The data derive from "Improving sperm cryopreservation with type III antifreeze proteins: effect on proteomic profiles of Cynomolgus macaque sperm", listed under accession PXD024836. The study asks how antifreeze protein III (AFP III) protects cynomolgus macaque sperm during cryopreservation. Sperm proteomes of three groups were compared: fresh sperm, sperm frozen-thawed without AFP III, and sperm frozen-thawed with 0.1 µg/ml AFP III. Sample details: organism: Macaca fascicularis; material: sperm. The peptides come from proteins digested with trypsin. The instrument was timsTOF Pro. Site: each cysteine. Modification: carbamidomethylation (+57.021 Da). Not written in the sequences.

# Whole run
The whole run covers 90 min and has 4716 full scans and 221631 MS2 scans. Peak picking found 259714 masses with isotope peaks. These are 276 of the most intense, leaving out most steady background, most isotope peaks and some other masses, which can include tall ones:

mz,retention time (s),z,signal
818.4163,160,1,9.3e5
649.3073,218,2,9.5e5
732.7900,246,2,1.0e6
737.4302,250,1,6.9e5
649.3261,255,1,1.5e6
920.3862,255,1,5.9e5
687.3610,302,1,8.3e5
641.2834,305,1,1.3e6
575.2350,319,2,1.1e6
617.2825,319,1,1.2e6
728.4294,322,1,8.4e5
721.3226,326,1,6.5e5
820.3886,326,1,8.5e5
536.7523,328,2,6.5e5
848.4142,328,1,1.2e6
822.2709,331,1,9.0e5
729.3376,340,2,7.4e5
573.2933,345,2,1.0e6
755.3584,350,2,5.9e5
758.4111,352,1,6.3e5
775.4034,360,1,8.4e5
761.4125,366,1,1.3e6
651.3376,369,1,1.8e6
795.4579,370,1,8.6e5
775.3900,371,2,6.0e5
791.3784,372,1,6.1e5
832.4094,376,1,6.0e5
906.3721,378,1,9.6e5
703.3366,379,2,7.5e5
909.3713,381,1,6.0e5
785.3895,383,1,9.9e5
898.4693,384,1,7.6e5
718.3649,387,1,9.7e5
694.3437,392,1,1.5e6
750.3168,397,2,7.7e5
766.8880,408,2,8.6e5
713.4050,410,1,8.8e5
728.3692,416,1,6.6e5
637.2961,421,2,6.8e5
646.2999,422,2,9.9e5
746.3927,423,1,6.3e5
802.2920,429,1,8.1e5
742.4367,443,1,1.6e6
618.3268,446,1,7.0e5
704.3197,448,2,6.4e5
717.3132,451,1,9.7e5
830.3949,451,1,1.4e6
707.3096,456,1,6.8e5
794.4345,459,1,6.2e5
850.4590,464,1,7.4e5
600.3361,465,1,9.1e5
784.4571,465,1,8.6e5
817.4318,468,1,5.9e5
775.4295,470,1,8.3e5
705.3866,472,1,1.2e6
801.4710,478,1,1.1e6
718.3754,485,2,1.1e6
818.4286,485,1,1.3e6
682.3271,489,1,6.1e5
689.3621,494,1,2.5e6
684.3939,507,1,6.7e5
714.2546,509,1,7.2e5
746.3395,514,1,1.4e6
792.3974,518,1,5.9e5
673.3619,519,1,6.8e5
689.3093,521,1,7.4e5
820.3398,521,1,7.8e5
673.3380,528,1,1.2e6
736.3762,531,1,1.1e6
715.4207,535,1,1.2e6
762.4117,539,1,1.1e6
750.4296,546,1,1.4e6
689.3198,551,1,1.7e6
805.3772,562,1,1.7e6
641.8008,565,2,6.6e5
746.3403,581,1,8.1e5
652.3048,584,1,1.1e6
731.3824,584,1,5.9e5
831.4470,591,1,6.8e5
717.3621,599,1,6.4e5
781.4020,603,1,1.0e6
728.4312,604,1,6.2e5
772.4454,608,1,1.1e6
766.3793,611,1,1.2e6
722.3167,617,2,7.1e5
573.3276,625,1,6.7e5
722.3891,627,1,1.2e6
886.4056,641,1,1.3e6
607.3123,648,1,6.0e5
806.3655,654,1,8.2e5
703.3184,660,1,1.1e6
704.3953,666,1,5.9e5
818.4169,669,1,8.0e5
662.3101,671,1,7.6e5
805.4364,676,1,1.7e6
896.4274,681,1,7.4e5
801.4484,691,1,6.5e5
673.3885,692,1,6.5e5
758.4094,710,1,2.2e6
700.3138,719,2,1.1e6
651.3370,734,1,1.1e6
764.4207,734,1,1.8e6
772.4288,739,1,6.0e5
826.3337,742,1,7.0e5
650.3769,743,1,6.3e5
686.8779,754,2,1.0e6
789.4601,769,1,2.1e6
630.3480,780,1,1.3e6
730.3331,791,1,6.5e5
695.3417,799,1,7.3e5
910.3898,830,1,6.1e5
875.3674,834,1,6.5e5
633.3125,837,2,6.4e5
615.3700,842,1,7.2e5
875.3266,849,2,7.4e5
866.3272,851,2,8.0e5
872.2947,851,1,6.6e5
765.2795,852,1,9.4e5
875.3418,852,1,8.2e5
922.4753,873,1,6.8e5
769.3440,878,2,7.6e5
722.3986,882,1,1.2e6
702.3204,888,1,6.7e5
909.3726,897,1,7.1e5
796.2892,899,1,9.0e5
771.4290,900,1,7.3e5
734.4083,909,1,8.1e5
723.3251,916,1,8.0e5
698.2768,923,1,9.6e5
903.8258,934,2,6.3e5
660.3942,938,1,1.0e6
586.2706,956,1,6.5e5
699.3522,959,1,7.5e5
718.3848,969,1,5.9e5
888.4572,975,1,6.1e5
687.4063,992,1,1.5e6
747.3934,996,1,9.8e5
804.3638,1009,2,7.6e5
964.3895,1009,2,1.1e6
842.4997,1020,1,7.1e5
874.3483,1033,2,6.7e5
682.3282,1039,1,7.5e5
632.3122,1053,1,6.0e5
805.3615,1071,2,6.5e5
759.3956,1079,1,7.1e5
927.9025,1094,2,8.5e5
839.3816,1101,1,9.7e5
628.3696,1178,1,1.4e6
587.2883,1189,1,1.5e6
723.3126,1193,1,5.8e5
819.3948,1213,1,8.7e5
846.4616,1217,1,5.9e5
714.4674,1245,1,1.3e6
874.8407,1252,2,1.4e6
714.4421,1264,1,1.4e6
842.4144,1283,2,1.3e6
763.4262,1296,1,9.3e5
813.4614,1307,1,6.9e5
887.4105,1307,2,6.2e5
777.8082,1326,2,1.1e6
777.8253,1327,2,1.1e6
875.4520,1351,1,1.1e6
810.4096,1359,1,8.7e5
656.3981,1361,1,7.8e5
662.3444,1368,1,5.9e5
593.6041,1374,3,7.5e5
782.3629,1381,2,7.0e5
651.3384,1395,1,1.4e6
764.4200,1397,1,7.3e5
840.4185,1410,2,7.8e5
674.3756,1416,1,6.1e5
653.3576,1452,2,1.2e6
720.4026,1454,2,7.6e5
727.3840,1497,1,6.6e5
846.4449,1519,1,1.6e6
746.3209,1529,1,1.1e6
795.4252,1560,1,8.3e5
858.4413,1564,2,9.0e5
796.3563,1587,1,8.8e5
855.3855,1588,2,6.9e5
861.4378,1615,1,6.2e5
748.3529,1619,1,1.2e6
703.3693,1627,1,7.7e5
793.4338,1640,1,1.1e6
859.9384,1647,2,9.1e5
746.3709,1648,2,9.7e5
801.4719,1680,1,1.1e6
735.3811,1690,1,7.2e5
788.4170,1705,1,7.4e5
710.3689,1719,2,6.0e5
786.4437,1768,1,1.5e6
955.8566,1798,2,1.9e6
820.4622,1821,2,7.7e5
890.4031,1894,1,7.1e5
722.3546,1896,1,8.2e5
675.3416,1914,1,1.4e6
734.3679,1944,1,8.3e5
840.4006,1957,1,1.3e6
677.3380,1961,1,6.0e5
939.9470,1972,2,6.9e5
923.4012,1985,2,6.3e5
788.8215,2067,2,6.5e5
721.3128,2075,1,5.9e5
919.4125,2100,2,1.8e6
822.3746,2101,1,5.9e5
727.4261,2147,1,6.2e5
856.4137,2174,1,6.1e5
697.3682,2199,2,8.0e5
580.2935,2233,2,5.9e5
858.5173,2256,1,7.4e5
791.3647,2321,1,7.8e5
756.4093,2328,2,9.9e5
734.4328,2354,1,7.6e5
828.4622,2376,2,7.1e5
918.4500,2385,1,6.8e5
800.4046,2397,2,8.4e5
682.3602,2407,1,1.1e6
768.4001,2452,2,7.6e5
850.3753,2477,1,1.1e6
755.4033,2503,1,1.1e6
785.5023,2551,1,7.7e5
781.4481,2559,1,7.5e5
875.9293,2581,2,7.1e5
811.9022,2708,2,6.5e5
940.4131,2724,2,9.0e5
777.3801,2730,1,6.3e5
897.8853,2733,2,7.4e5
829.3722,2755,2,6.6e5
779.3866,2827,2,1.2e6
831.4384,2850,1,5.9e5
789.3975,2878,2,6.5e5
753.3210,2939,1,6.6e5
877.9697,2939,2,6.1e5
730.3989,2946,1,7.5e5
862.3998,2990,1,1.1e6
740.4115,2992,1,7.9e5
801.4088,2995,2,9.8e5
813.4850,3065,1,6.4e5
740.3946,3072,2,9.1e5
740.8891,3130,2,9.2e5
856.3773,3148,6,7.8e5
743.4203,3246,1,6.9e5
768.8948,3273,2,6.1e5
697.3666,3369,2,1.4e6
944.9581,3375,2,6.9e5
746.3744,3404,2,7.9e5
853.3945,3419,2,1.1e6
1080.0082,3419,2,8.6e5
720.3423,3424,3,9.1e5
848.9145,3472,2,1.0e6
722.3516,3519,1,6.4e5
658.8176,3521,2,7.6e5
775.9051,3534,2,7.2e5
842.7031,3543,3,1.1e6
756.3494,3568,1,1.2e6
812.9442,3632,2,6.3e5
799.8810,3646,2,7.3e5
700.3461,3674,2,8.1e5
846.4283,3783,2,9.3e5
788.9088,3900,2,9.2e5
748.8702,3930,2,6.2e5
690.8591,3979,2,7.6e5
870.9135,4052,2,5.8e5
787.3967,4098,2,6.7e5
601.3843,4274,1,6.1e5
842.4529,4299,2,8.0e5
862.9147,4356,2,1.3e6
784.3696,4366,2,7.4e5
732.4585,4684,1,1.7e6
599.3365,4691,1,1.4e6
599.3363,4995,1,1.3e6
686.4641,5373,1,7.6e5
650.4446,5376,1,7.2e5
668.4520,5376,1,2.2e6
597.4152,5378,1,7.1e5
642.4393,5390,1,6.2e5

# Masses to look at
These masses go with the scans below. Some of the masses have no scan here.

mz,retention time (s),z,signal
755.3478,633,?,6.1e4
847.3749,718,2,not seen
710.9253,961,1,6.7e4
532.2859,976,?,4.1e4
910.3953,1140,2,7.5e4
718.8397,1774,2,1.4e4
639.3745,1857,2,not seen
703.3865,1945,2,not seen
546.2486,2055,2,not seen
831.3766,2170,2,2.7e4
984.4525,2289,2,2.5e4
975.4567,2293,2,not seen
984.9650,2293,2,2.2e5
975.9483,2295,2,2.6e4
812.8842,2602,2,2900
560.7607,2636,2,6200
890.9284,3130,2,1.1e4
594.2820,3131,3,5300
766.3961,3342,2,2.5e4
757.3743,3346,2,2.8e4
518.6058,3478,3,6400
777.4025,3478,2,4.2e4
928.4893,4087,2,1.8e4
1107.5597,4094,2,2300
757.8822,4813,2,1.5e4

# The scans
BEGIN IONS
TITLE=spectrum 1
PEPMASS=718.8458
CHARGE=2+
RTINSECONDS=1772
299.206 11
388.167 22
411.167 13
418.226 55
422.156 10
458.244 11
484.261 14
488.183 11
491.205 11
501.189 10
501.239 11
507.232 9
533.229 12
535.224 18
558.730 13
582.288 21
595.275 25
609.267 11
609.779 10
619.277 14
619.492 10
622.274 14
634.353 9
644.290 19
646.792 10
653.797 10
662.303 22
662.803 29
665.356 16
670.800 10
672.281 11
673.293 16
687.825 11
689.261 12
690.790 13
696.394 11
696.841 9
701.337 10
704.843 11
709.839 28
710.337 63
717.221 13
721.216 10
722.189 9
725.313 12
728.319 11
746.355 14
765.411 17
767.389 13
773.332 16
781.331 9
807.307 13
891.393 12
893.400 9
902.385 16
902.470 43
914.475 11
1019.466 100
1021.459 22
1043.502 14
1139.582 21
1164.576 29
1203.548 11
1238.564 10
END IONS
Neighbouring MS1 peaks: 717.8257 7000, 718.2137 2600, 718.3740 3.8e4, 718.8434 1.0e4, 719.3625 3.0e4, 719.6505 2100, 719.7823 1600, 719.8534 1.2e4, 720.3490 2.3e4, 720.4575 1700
Sequence: LCNFHTFVPSSK
ID confidence: 99%
Alternative assignments: none in contention
Ions assigned: 418.226 = y4, 765.411 = y7, 902.470 = y8, 582.288 = y10 2+, 662.303 = y11 2+, 388.167 = b3, 535.224 = b4, 672.281 = b5, 773.332 = b6, 1019.466 = b8, 1203.548 = b10, 653.797 = y11-NH3 2+, 902.385 = b7-H2O, 501.239 = b8-H2O 2+, 507.232 = a4, 644.290 = a5, 709.839 = precursor-H2O 2+, 710.337 = precursor-NH3 2+, 662.803 = y11 2+ isotope

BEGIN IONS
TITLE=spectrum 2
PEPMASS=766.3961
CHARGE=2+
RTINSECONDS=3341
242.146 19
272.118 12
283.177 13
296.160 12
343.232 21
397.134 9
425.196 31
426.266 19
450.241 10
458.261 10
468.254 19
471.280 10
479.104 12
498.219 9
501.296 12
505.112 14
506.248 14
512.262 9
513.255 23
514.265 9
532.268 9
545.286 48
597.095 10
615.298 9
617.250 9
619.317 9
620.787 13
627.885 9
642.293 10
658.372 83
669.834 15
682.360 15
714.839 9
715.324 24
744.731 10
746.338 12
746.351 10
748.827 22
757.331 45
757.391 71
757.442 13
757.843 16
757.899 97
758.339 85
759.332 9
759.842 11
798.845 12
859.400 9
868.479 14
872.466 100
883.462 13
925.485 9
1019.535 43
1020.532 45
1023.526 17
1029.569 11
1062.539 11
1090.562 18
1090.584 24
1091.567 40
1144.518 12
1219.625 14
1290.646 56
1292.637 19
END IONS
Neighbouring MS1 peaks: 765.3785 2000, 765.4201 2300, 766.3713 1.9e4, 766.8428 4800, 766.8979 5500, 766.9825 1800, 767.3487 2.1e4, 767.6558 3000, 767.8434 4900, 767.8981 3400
Sequence: QIAEAFDVLSDPVK
ID confidence: 99%
Alternative assignments: none in contention
Ions assigned: 343.232 = y3, 458.261 = y4, 545.286 = y5, 658.372 = y6, 757.442 = y7, 872.466 = y8, 1019.535 = y9, 1090.584 = y10, 1219.625 = y11, 1290.646 = y12, 242.146 = b2, 513.255 = b5, 296.160 = b3-NH3, 425.196 = b4-NH3, 758.339 = b7-NH3, 757.391 = precursor-H2O 2+, 757.899 = precursor-NH3 2+, 1020.532 = y9 isotope

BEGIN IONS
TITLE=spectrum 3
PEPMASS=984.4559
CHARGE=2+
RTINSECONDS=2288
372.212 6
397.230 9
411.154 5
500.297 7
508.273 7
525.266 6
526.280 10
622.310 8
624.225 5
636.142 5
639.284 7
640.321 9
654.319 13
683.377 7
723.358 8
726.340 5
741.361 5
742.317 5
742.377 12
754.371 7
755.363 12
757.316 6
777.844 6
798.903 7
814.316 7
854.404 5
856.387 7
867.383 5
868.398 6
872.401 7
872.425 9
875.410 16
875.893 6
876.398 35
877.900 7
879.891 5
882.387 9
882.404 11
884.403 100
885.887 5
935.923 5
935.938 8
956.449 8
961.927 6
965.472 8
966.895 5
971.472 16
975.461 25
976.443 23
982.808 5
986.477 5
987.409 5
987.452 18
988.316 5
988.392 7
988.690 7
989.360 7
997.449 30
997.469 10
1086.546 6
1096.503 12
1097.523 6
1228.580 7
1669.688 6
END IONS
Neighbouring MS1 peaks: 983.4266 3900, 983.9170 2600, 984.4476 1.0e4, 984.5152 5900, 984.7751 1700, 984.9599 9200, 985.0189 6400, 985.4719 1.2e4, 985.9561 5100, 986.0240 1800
Sequence: VTPVENTMVDQTDYSIR
ID confidence: 90%
Alternative assignments: none in contention
Ions assigned: 754.371 = y6, 997.449 = y8, 1096.503 = y9, 884.403 = y15 2+, 526.280 = b5, 640.321 = b6, 741.361 = b7, 872.401 = b8, 971.472 = b9, 875.893 = y15-NH3 2+, 508.273 = b5-H2O, 622.310 = b6-H2O, 723.358 = b7-H2O, 854.404 = b8-H2O, 975.461 = precursor-H2O 2+

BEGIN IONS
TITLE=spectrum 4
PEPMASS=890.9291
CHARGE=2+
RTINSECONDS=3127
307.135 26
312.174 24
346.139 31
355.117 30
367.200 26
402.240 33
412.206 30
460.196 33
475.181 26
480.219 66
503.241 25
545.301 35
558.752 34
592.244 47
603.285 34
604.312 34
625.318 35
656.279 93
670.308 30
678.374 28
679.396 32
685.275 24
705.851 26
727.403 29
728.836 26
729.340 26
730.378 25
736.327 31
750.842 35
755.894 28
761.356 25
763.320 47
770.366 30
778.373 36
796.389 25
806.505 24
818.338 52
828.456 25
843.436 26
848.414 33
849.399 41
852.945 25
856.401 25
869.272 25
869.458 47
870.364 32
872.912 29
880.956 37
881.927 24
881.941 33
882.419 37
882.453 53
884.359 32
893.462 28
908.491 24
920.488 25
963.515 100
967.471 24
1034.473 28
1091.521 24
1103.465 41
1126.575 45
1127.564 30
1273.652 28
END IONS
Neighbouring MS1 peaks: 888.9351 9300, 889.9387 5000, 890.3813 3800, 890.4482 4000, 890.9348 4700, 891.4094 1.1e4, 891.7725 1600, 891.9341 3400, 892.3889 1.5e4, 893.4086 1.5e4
Sequence: PESGHFYGLDLYGGLR
ID confidence: 90%
Alternative assignments: none in contention
Ions assigned: 402.240 = y4, 963.515 = y9, 1126.575 = y10, 1273.652 = y11, 705.851 = y12 2+, 818.338 = b7, 1103.465 = b10, 881.927 = precursor-H2O 2+, 882.419 = precursor-NH3 2+

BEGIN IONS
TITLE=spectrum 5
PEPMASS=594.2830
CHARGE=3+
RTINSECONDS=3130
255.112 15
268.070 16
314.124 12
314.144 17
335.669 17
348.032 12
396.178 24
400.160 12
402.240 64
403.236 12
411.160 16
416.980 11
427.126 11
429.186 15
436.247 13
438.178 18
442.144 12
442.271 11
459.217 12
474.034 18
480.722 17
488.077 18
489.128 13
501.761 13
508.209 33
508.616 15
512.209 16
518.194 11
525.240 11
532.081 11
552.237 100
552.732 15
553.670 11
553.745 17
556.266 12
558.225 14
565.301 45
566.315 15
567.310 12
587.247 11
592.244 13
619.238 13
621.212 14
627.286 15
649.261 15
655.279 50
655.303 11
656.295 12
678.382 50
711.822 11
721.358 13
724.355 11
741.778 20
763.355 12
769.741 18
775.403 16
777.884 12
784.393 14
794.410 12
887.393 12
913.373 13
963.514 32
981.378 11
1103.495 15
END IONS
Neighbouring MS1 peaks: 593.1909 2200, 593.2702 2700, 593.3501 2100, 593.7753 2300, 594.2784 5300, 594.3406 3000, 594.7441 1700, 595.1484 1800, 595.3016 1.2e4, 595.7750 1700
Sequence: PESGHFYGLDLYGGLR
ID confidence: 90%
Alternative assignments: none in contention
Ions assigned: 402.240 = y4, 565.301 = y5, 678.382 = y6, 963.514 = y9, 777.884 = y14 2+, 508.209 = b5, 655.279 = b6, 438.178 = b8 2+, 552.237 = b10 2+, 775.403 = y7-H2O, 429.186 = b8-H2O 2+, 627.286 = a6, 411.160 = int ESGH

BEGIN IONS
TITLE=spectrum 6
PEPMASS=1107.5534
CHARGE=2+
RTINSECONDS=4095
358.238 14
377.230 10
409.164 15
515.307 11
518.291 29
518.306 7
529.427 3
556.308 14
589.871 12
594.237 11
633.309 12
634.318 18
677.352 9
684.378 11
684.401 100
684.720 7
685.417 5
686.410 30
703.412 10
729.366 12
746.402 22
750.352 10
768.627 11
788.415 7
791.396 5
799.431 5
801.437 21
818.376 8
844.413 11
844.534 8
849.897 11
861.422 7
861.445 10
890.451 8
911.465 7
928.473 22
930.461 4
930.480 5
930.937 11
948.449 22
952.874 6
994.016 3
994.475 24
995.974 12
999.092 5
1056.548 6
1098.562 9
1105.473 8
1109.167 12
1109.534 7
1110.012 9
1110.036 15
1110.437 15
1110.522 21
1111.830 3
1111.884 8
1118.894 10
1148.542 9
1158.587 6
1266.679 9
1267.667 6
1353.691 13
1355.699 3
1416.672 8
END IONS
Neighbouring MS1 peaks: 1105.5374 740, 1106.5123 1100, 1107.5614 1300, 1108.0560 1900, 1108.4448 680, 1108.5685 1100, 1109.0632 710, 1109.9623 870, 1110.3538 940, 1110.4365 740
Sequence: LLQYDLDSPLQEDPPLMVK
ID confidence: 99%
Alternative assignments: none in contention
Ions assigned: 684.401 = y6, 799.431 = y7, 928.473 = y8, 1056.548 = y9, 1266.679 = y11, 1353.691 = y12, 677.352 = y12 2+, 791.396 = y14 2+, 930.461 = y16 2+, 994.475 = y17 2+, 518.291 = b4, 633.309 = b5, 746.402 = b6, 861.445 = b7, 948.449 = b8, 1158.587 = b10, 911.465 = y8-NH3, 729.366 = b6-NH3, 844.413 = b7-NH3, 1098.562 = precursor-H2O 2+

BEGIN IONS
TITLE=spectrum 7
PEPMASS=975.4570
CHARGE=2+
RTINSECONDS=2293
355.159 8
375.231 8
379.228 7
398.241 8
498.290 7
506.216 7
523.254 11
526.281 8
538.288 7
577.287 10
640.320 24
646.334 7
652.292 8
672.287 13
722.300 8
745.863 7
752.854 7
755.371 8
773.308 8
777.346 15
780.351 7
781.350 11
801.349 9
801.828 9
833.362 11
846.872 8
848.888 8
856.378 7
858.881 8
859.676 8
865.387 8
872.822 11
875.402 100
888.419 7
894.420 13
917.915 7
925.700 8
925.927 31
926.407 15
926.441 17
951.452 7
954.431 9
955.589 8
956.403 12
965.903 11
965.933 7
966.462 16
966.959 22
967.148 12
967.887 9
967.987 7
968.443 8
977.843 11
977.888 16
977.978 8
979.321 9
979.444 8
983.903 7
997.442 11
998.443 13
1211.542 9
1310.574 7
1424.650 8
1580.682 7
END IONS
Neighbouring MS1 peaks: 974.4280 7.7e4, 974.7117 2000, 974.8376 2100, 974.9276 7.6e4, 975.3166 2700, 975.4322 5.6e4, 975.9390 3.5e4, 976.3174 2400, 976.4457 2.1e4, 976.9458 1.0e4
Sequence: VTPVENT(-h2o)MVDQTDYSIR
ID confidence: 45%
Alternative assignments: VTPVENTMVD(-h2o)QTDYSIR, probability 20%; VTPVENTMVDQT(-h2o)DYSIR, probability 10%; VTPVENTMVDQTD(-h2o)YSIR, probability 5%; something unlisted, probability 20%
Ions assigned for the first candidate: 375.231 = y3, 538.288 = y4, 997.442 = y8, 1310.574 = y11, 1424.650 = y12, 777.346 = y13 2+, 875.402 = y15 2+, 925.927 = y16 2+, 526.281 = b5, 640.320 = b6, 865.387 = y7-NH3, 979.444 = y8-H2O, 379.228 = b4-H2O, 498.290 = a5, 966.462 = precursor-H2O 2+, 966.959 = precursor-NH3 2+, 998.443 = y8 isotope

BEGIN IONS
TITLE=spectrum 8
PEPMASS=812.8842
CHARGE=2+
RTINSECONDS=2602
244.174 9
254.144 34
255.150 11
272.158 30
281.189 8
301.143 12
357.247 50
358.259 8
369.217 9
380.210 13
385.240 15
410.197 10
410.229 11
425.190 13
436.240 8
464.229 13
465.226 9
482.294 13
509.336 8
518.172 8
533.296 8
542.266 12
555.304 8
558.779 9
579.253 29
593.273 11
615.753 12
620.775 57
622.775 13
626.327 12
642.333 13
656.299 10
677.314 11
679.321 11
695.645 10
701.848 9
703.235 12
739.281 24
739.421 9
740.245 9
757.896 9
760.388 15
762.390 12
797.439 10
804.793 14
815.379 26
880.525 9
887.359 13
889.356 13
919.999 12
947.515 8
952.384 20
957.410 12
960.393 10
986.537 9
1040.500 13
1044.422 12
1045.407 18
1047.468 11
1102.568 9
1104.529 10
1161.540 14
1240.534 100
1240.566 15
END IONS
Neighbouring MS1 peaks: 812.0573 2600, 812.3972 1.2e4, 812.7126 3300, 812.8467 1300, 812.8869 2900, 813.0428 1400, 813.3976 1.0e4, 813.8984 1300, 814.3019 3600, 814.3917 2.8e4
Sequence: LSAIPVSAFCN(deam)SETK
ID confidence: 98%
Alternative assignments: none in contention
Ions assigned: 464.229 = y4, 579.253 = y5, 739.281 = y6, 957.410 = y8, 1044.422 = y9, 1240.566 = y11, 620.775 = y11 2+, 677.314 = y12 2+, 272.158 = b3, 385.240 = b4, 482.294 = b5, 739.421 = b8, 1161.540 = b11, 254.144 = b3-H2O, 357.247 = a4

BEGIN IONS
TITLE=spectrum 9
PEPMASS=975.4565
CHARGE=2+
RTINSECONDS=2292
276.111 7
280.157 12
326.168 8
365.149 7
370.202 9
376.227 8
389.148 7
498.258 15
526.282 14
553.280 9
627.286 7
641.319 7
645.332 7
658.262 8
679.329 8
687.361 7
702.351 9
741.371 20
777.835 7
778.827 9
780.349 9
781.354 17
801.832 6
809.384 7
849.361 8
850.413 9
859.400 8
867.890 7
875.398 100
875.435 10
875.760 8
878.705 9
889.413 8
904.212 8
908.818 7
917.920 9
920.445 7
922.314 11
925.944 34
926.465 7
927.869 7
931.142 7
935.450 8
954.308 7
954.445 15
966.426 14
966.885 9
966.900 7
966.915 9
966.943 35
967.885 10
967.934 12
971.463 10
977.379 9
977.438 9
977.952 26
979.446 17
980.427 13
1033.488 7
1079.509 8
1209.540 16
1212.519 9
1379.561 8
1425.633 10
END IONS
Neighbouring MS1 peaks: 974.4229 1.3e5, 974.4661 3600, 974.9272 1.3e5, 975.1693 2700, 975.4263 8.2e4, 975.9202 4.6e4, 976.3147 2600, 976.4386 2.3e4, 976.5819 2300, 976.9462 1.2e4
Sequence: VTPVENTMVDQT(-h2o)DYSIR
ID confidence: 10%
Alternative assignments: VTPVENTMVDQTDYS(-h2o)IR, probability 10%; VTPVENTMVD(-h2o)QTDYSIR, probability 10%; VTPVENTMVDQTD(-h2o)YSIR, probability 10%; something unlisted, probability 60%
Ions assigned for the first candidate: 979.446 = y8, 1209.540 = y10, 875.398 = y15 2+, 925.944 = y16 2+, 526.282 = b5, 741.371 = b7, 971.463 = b9, 280.157 = b3-H2O, 954.445 = b9-NH3, 966.943 = precursor-NH3 2+, 326.168 = int PVE

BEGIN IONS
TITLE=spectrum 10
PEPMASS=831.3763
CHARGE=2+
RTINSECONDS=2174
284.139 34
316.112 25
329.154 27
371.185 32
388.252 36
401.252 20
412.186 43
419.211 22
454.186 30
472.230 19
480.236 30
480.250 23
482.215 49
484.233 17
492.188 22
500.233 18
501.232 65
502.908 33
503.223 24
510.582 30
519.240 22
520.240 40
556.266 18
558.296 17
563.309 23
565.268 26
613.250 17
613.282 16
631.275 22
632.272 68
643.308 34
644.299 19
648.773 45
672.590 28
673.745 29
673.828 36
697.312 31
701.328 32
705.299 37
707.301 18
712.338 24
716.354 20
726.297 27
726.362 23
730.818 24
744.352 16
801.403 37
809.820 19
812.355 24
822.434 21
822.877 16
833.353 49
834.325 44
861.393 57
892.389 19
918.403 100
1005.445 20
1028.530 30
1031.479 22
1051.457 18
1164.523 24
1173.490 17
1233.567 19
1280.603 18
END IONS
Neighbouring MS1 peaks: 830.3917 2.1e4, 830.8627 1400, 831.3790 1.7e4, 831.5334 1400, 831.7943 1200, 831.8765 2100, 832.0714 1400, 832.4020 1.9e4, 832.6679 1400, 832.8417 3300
Sequence: EGEIAMLGGVGEENEK
ID confidence: 99%
Alternative assignments: none in contention
Ions assigned: 519.240 = y4, 705.299 = y6, 861.393 = y8, 918.403 = y9, 1031.479 = y10, 1233.567 = y12, 673.828 = y13 2+, 316.112 = b3, 500.233 = b5, 631.275 = b6, 744.352 = b7, 501.232 = y4-H2O, 482.215 = b5-H2O, 613.250 = b6-H2O, 822.877 = precursor-NH3 2+

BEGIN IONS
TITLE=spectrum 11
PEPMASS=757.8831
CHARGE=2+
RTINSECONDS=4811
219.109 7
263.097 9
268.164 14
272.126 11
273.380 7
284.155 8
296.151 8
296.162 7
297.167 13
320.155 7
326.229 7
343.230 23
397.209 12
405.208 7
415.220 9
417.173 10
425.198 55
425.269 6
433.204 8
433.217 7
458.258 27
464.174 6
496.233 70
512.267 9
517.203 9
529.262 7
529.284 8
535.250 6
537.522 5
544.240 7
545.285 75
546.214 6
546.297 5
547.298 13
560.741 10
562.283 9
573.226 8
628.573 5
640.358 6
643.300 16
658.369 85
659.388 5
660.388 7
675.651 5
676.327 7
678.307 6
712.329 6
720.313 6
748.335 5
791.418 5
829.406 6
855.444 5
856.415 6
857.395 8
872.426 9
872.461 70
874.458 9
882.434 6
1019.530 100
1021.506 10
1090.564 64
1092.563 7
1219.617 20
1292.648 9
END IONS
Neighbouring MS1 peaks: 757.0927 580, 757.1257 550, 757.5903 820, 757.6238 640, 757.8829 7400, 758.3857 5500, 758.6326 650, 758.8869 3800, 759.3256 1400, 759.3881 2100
Against scan 2, this peptide measures about 17.03 Da lighter. Shared peaks include scan 2's y3, y4, y5, y6, y8, y9, y10 and y11. Shifted by that mass: that scan's b5 to 496.233.
Sequence: (pyro)-QIAEAFDVLSDPVK
ID confidence: 99%
Alternative assignments: none in contention
Ions assigned: 343.230 = y3, 458.258 = y4, 545.285 = y5, 658.369 = y6, 872.461 = y8, 1019.530 = y9, 1090.564 = y10, 1219.617 = y11, 296.162 = b3, 425.198 = b4, 496.233 = b5, 643.300 = b6, 857.395 = b8, 640.358 = y6-H2O, 855.444 = y8-NH3, 268.164 = a3, 219.109 = int AF, 263.097 = int FD, 433.204 = int AFDV

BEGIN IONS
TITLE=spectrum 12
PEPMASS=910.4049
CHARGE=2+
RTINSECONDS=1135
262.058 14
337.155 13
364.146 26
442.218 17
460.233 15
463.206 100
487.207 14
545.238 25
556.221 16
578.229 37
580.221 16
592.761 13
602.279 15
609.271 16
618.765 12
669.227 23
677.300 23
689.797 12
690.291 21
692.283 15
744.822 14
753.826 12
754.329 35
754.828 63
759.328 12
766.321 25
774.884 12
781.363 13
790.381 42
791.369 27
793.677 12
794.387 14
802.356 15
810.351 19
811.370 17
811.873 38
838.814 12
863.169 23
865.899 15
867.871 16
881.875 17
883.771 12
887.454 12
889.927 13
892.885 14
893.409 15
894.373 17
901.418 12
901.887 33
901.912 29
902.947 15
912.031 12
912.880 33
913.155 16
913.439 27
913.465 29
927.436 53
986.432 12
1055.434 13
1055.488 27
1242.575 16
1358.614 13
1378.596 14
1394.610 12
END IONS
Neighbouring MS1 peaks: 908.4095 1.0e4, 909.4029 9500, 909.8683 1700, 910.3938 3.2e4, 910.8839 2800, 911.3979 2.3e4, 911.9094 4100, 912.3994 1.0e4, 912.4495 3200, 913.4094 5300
Sequence: AEIQYCQHLVDQCR
ID confidence: 99%
Alternative assignments: none in contention
Ions assigned: 463.206 = y3, 578.229 = y4, 677.300 = y5, 790.381 = y6, 927.436 = y7, 1055.488 = y8, 1378.596 = y10, 689.797 = y10 2+, 753.826 = y11 2+, 810.351 = y12 2+, 442.218 = b4, 1242.575 = b10, 744.822 = y11-H2O 2+, 865.899 = y13-H2O 2+, 901.418 = precursor-H2O 2+, 901.887 = precursor-NH3 2+

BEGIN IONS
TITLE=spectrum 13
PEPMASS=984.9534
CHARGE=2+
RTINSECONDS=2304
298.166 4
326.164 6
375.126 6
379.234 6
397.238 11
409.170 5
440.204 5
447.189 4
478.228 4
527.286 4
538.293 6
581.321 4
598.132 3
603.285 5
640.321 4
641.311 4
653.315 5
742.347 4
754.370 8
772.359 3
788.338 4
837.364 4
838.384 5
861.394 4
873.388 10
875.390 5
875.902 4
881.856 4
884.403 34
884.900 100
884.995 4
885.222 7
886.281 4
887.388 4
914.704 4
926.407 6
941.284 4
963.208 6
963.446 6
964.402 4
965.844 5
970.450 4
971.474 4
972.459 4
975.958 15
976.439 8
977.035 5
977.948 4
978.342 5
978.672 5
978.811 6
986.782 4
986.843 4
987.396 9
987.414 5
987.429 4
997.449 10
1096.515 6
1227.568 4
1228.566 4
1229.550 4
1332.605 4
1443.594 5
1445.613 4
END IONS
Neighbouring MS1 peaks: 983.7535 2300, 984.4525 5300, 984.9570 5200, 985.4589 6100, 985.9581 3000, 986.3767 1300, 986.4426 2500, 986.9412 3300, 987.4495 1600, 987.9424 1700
Against scan 3, this peptide measures about 0.99 Da heavier. Shared peaks include scan 3's y6, y8 and y9. Shifted by that mass, divided by the ion's charge: scan 3's b6 to 641.311, b7 to 742.347, b8 to 873.388, b9 to 972.459, y15 2+ to 884.900.
Sequence: VTPVEN(deam)TMVDQTDYSIR
ID confidence: 95%
Alternative assignments: none in contention
Ions assigned: 538.293 = y4, 653.315 = y5, 754.370 = y6, 997.449 = y8, 1096.515 = y9, 1227.568 = y10, 884.900 = y15 2+, 397.238 = b4, 641.311 = b6, 742.347 = b7, 873.388 = b8, 972.459 = b9, 875.902 = y15-H2O 2+, 926.407 = y16-H2O 2+, 379.234 = b4-H2O, 975.958 = precursor-H2O 2+, 976.439 = precursor-NH3 2+, 447.189 = int N(deam)TMV, 1228.566 = y10 isotope

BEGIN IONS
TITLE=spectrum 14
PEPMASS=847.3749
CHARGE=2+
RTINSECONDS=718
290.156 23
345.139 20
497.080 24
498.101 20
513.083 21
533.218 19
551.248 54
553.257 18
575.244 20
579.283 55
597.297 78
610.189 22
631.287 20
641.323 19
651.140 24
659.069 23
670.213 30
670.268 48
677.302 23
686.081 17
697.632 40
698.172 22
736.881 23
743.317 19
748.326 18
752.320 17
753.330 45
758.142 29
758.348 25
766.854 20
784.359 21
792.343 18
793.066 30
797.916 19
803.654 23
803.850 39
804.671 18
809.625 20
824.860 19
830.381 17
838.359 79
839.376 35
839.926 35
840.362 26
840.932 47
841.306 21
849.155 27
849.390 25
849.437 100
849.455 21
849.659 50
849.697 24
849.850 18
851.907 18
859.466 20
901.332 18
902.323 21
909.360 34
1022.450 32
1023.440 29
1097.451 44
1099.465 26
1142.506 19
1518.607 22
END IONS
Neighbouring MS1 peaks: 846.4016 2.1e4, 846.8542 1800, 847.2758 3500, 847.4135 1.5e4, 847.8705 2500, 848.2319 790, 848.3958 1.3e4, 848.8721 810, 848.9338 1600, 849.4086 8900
Sequence: unidentified

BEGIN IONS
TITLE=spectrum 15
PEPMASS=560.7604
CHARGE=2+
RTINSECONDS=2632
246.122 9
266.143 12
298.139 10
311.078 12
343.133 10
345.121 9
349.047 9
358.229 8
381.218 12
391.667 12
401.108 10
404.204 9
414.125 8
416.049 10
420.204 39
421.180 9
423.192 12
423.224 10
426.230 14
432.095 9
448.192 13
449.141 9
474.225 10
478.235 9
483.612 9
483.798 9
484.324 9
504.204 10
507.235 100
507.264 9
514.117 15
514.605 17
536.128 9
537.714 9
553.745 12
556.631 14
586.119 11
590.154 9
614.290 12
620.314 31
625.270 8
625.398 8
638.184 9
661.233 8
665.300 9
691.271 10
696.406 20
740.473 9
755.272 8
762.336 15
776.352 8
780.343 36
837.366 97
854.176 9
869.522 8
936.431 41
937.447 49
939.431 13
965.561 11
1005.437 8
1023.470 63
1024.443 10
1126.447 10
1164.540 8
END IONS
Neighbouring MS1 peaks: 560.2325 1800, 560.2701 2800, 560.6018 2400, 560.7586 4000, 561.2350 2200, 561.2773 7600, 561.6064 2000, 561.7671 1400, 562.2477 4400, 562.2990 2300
Sequence: PSVGCISGSEK
ID confidence: 99%
Alternative assignments: none in contention
Ions assigned: 420.204 = y4, 507.235 = y5, 620.314 = y6, 780.343 = y7, 837.366 = y8, 936.431 = y9, 1023.470 = y10, 614.290 = b6, 762.336 = y7-H2O, 266.143 = b3-H2O

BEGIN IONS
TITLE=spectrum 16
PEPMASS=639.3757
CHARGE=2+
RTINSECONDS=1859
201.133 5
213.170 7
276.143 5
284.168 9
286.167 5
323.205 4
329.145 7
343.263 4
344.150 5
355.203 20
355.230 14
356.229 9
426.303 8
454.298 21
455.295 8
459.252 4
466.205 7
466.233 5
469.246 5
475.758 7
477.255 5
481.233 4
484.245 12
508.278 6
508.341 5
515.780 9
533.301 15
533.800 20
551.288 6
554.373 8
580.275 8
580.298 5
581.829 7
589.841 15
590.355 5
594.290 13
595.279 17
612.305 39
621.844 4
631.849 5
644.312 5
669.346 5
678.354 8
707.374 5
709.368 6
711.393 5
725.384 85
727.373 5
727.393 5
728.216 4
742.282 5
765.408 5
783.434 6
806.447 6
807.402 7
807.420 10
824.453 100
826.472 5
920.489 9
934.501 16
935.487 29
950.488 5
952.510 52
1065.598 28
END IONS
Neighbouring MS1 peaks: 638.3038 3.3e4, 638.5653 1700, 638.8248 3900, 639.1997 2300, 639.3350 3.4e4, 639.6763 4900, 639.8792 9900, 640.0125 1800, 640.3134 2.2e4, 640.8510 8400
Sequence: VLLQVLQEAHK
ID confidence: 99%
Alternative assignments: none in contention
Ions assigned: 284.168 = y2, 355.203 = y3, 484.245 = y4, 612.305 = y5, 725.384 = y6, 824.453 = y7, 952.510 = y8, 1065.598 = y9, 533.301 = y9 2+, 589.841 = y10 2+, 454.298 = b4, 466.233 = y4-H2O, 594.290 = y5-H2O, 595.279 = y5-NH3, 707.374 = y6-H2O, 806.447 = y7-H2O, 807.420 = y7-NH3, 934.501 = y8-H2O, 935.487 = y8-NH3, 426.303 = a4, 355.230 = int LLQ

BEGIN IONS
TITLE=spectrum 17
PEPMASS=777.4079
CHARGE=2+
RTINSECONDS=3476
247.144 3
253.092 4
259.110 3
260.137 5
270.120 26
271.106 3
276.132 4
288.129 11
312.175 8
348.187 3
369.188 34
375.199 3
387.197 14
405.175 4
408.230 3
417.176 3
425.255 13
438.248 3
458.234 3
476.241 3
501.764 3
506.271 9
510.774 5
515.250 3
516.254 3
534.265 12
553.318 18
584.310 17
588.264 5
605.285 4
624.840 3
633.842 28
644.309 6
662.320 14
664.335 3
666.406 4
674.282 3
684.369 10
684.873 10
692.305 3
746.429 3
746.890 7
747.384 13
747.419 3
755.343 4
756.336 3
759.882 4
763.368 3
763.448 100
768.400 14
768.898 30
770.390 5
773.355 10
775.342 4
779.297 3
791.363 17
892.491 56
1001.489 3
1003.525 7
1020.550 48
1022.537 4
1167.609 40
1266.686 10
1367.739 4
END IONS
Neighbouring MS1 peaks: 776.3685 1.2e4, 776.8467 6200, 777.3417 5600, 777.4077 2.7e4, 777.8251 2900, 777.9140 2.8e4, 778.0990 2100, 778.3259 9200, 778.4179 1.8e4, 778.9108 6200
Sequence: WTVFQEPIQLHR
ID confidence: 99%
Alternative assignments: none in contention
Ions assigned: 312.175 = y2, 425.255 = y3, 553.318 = y4, 666.406 = y5, 763.448 = y6, 892.491 = y7, 1020.550 = y8, 510.774 = y8 2+, 1167.609 = y9, 584.310 = y9 2+, 1266.686 = y10, 633.842 = y10 2+, 1367.739 = y11, 684.369 = y11 2+, 288.129 = b2, 387.197 = b3, 534.265 = b4, 662.320 = b5, 791.363 = b6, 1001.489 = b8, 408.230 = y3-NH3, 746.429 = y6-NH3, 1003.525 = y8-NH3, 501.764 = y8-H2O 2+, 624.840 = y10-H2O 2+, 270.120 = b2-H2O, 369.188 = b3-H2O, 516.254 = b4-H2O, 644.309 = b5-H2O, 773.355 = b6-H2O, 260.137 = a2, 506.271 = a4, 763.368 = a6, 768.400 = precursor-H2O 2+, 768.898 = precursor-NH3 2+, 276.132 = int FQ, 348.187 = int TVF, 375.199 = int VFQ, 405.175 = int FQE, 684.873 = y11 2+ isotope

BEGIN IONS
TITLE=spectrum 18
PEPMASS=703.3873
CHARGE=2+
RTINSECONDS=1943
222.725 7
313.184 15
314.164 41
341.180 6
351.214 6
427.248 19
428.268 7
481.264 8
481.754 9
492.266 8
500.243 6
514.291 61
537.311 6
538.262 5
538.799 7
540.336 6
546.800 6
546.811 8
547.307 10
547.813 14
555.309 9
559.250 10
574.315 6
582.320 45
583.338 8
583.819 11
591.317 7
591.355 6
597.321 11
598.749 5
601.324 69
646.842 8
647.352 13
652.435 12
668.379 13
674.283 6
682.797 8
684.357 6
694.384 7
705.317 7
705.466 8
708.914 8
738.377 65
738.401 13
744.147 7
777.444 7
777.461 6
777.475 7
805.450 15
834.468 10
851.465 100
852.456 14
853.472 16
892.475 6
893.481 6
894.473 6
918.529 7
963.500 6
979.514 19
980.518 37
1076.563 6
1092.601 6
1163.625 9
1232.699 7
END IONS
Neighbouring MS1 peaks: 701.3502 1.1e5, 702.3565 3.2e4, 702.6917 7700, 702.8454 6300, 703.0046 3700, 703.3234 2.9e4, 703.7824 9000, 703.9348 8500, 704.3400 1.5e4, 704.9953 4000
Sequence: LEALQLHSPIER
ID confidence: 99%
Alternative assignments: none in contention
Ions assigned: 514.291 = y4, 601.324 = y5, 738.377 = y6, 851.465 = y7, 979.514 = y8, 1092.601 = y9, 546.811 = y9 2+, 1163.625 = y10, 582.320 = y10 2+, 646.842 = y11 2+, 314.164 = b3, 427.248 = b4, 555.309 = b5, 668.379 = b6, 805.450 = b7, 892.475 = b8, 481.264 = y8-H2O 2+, 481.754 = y8-NH3 2+, 694.384 = precursor-H2O 2+, 313.184 = int ALQ, 893.481 = b8 isotope

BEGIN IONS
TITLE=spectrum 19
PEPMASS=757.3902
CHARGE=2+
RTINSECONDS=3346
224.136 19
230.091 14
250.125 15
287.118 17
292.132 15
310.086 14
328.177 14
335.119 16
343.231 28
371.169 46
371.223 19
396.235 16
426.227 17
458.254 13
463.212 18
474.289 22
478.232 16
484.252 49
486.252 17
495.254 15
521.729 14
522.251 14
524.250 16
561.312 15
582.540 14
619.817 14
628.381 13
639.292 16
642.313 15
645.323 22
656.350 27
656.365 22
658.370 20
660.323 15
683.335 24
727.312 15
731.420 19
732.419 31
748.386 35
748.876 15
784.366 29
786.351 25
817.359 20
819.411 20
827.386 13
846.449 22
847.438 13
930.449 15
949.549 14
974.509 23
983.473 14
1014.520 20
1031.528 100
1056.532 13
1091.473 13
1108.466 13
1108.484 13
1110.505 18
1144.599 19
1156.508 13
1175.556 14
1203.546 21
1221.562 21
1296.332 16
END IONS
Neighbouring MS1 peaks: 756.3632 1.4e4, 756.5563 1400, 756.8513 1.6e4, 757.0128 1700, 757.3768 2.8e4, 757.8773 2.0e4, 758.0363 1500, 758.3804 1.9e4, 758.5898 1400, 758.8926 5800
Sequence: QIAE(-h2o)AFDVLSDPVK
ID confidence: 15%
Alternative assignments: QIAEAFD(-h2o)VLSDPVK, probability 15%; something unlisted, probability 70%
Ions assigned for the first candidate: 343.231 = y3, 458.254 = y4, 658.370 = y6, 495.254 = b5, 642.313 = b6, 1056.532 = b10, 224.136 = b2-H2O, 478.232 = b5-NH3, 748.386 = precursor-H2O 2+, 748.876 = precursor-NH3 2+

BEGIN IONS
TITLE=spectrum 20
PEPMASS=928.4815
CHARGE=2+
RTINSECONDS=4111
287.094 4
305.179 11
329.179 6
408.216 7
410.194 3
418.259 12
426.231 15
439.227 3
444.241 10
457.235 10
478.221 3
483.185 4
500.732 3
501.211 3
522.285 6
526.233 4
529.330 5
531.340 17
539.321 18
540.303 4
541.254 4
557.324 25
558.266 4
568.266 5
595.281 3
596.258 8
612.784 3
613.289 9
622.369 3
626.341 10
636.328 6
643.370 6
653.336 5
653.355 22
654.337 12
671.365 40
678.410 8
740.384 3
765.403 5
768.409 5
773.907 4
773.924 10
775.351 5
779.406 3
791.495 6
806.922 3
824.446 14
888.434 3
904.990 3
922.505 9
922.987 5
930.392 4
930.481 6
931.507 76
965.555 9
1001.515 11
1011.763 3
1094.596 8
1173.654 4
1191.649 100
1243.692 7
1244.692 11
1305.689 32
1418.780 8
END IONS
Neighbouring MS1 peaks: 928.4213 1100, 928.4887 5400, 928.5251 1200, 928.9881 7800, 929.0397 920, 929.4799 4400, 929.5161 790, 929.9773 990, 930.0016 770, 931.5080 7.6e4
Sequence: LLGNCLPTVLSSGSTIHS
ID confidence: 35%
Alternative assignments: LIGNCLPTVLSSGSTIHS, probability 35%; QTRPERSLATGQPATSR, probability 5%; something unlisted, probability 25%
Ions assigned for the first candidate: 457.235 = y4, 775.351 = y8, 888.434 = y9, 558.266 = b5, 768.409 = b7, 439.227 = y4-H2O, 653.336 = b6-H2O

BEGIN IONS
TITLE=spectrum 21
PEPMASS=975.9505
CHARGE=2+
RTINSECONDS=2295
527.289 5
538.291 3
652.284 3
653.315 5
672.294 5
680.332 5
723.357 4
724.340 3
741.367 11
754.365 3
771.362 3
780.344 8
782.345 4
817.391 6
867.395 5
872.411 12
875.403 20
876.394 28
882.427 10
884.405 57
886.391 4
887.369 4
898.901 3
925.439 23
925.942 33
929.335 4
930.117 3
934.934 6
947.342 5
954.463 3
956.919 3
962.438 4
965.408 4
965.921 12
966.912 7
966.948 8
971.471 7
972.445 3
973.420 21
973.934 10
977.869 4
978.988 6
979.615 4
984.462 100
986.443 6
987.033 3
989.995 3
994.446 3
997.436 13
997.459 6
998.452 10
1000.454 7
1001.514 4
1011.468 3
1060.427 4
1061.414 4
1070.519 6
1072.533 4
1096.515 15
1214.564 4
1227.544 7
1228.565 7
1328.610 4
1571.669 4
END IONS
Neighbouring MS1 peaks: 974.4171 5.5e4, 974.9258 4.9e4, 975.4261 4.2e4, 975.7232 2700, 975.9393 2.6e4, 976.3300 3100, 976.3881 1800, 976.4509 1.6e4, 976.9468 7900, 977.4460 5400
Sequence: unknown

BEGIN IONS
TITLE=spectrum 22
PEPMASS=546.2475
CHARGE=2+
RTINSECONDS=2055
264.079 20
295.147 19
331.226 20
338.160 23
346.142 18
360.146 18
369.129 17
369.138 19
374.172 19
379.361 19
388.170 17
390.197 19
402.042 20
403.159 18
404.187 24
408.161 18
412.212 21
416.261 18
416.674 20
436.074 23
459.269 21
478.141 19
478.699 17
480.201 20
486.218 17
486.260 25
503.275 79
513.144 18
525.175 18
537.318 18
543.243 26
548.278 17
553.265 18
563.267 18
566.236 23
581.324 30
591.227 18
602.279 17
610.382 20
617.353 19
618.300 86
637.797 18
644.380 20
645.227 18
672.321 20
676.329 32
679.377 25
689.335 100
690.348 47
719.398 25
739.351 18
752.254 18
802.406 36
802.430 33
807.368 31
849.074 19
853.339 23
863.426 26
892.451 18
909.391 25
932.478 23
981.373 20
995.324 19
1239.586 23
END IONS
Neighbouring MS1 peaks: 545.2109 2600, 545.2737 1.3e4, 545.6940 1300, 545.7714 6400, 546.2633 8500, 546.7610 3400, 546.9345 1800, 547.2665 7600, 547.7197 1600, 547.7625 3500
Sequence: CELADLQDK
ID confidence: 99%
Alternative assignments: none in contention
Ions assigned: 390.197 = y3, 503.275 = y4, 618.300 = y5, 689.335 = y6, 403.159 = b3

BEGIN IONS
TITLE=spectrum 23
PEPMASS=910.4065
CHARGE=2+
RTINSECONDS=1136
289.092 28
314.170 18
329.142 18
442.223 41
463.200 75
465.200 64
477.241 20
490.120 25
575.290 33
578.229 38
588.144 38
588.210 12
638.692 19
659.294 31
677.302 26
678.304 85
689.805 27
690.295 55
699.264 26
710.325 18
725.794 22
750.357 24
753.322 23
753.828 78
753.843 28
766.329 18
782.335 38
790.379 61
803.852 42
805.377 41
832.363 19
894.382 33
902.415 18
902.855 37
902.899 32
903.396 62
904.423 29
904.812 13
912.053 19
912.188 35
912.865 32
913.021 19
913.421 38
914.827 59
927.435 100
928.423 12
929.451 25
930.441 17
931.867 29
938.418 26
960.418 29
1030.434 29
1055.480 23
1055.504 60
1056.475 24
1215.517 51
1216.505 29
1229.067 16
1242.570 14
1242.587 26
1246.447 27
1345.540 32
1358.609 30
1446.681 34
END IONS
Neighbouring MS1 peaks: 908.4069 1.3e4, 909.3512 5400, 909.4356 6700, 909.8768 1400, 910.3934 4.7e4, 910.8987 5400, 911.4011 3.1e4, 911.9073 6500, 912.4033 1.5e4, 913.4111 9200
Same precursor as scan 12 and at about the same time. Recurring here: scan 12's y3, y4, y5, y6, y7, y8, y10 2+ and y11 2+.
Sequence: AEIQYCQHLVDQCR
ID confidence: 99%
Alternative assignments: none in contention
Ions assigned: 463.200 = y3, 578.229 = y4, 677.302 = y5, 790.379 = y6, 927.435 = y7, 1055.504 = y8, 1215.517 = y9, 689.805 = y10 2+, 753.828 = y11 2+, 314.170 = b3, 442.223 = b4, 1030.434 = b8, 1242.587 = b10, 659.294 = y5-H2O

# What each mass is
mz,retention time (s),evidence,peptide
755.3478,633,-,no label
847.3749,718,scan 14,no label
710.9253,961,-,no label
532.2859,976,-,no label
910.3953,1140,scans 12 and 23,AEIQYCQHLVDQCR
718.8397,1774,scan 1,LCNFHTFVPSSK
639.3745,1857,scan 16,VLLQVLQEAHK
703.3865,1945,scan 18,LEALQLHSPIER
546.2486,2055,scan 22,CELADLQDK
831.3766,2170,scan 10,EGEIAMLGGVGEENEK
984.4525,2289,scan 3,VTPVENTMVDQTDYSIR
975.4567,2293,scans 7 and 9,VTPVENT(-h2o)MVDQTDYSIR (site uncertain)
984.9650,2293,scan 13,VTPVEN(deam)TMVDQTDYSIR
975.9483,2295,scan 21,no label
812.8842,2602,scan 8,LSAIPVSAFCN(deam)SETK
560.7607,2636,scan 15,PSVGCISGSEK
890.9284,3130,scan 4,PESGHFYGLDLYGGLR
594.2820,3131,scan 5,PESGHFYGLDLYGGLR
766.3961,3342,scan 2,QIAEAFDVLSDPVK
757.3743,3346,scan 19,QIAE(-h2o)AFDVLSDPVK (only a guess)
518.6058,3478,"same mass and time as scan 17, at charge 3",WTVFQEPIQLHR
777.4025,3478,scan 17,WTVFQEPIQLHR
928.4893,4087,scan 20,LLGNCLPTVLSSGSTIHS (only a guess)
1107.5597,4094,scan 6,LLQYDLDSPLQEDPPLMVK
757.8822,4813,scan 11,(pyro)-QIAEAFDVLSDPVK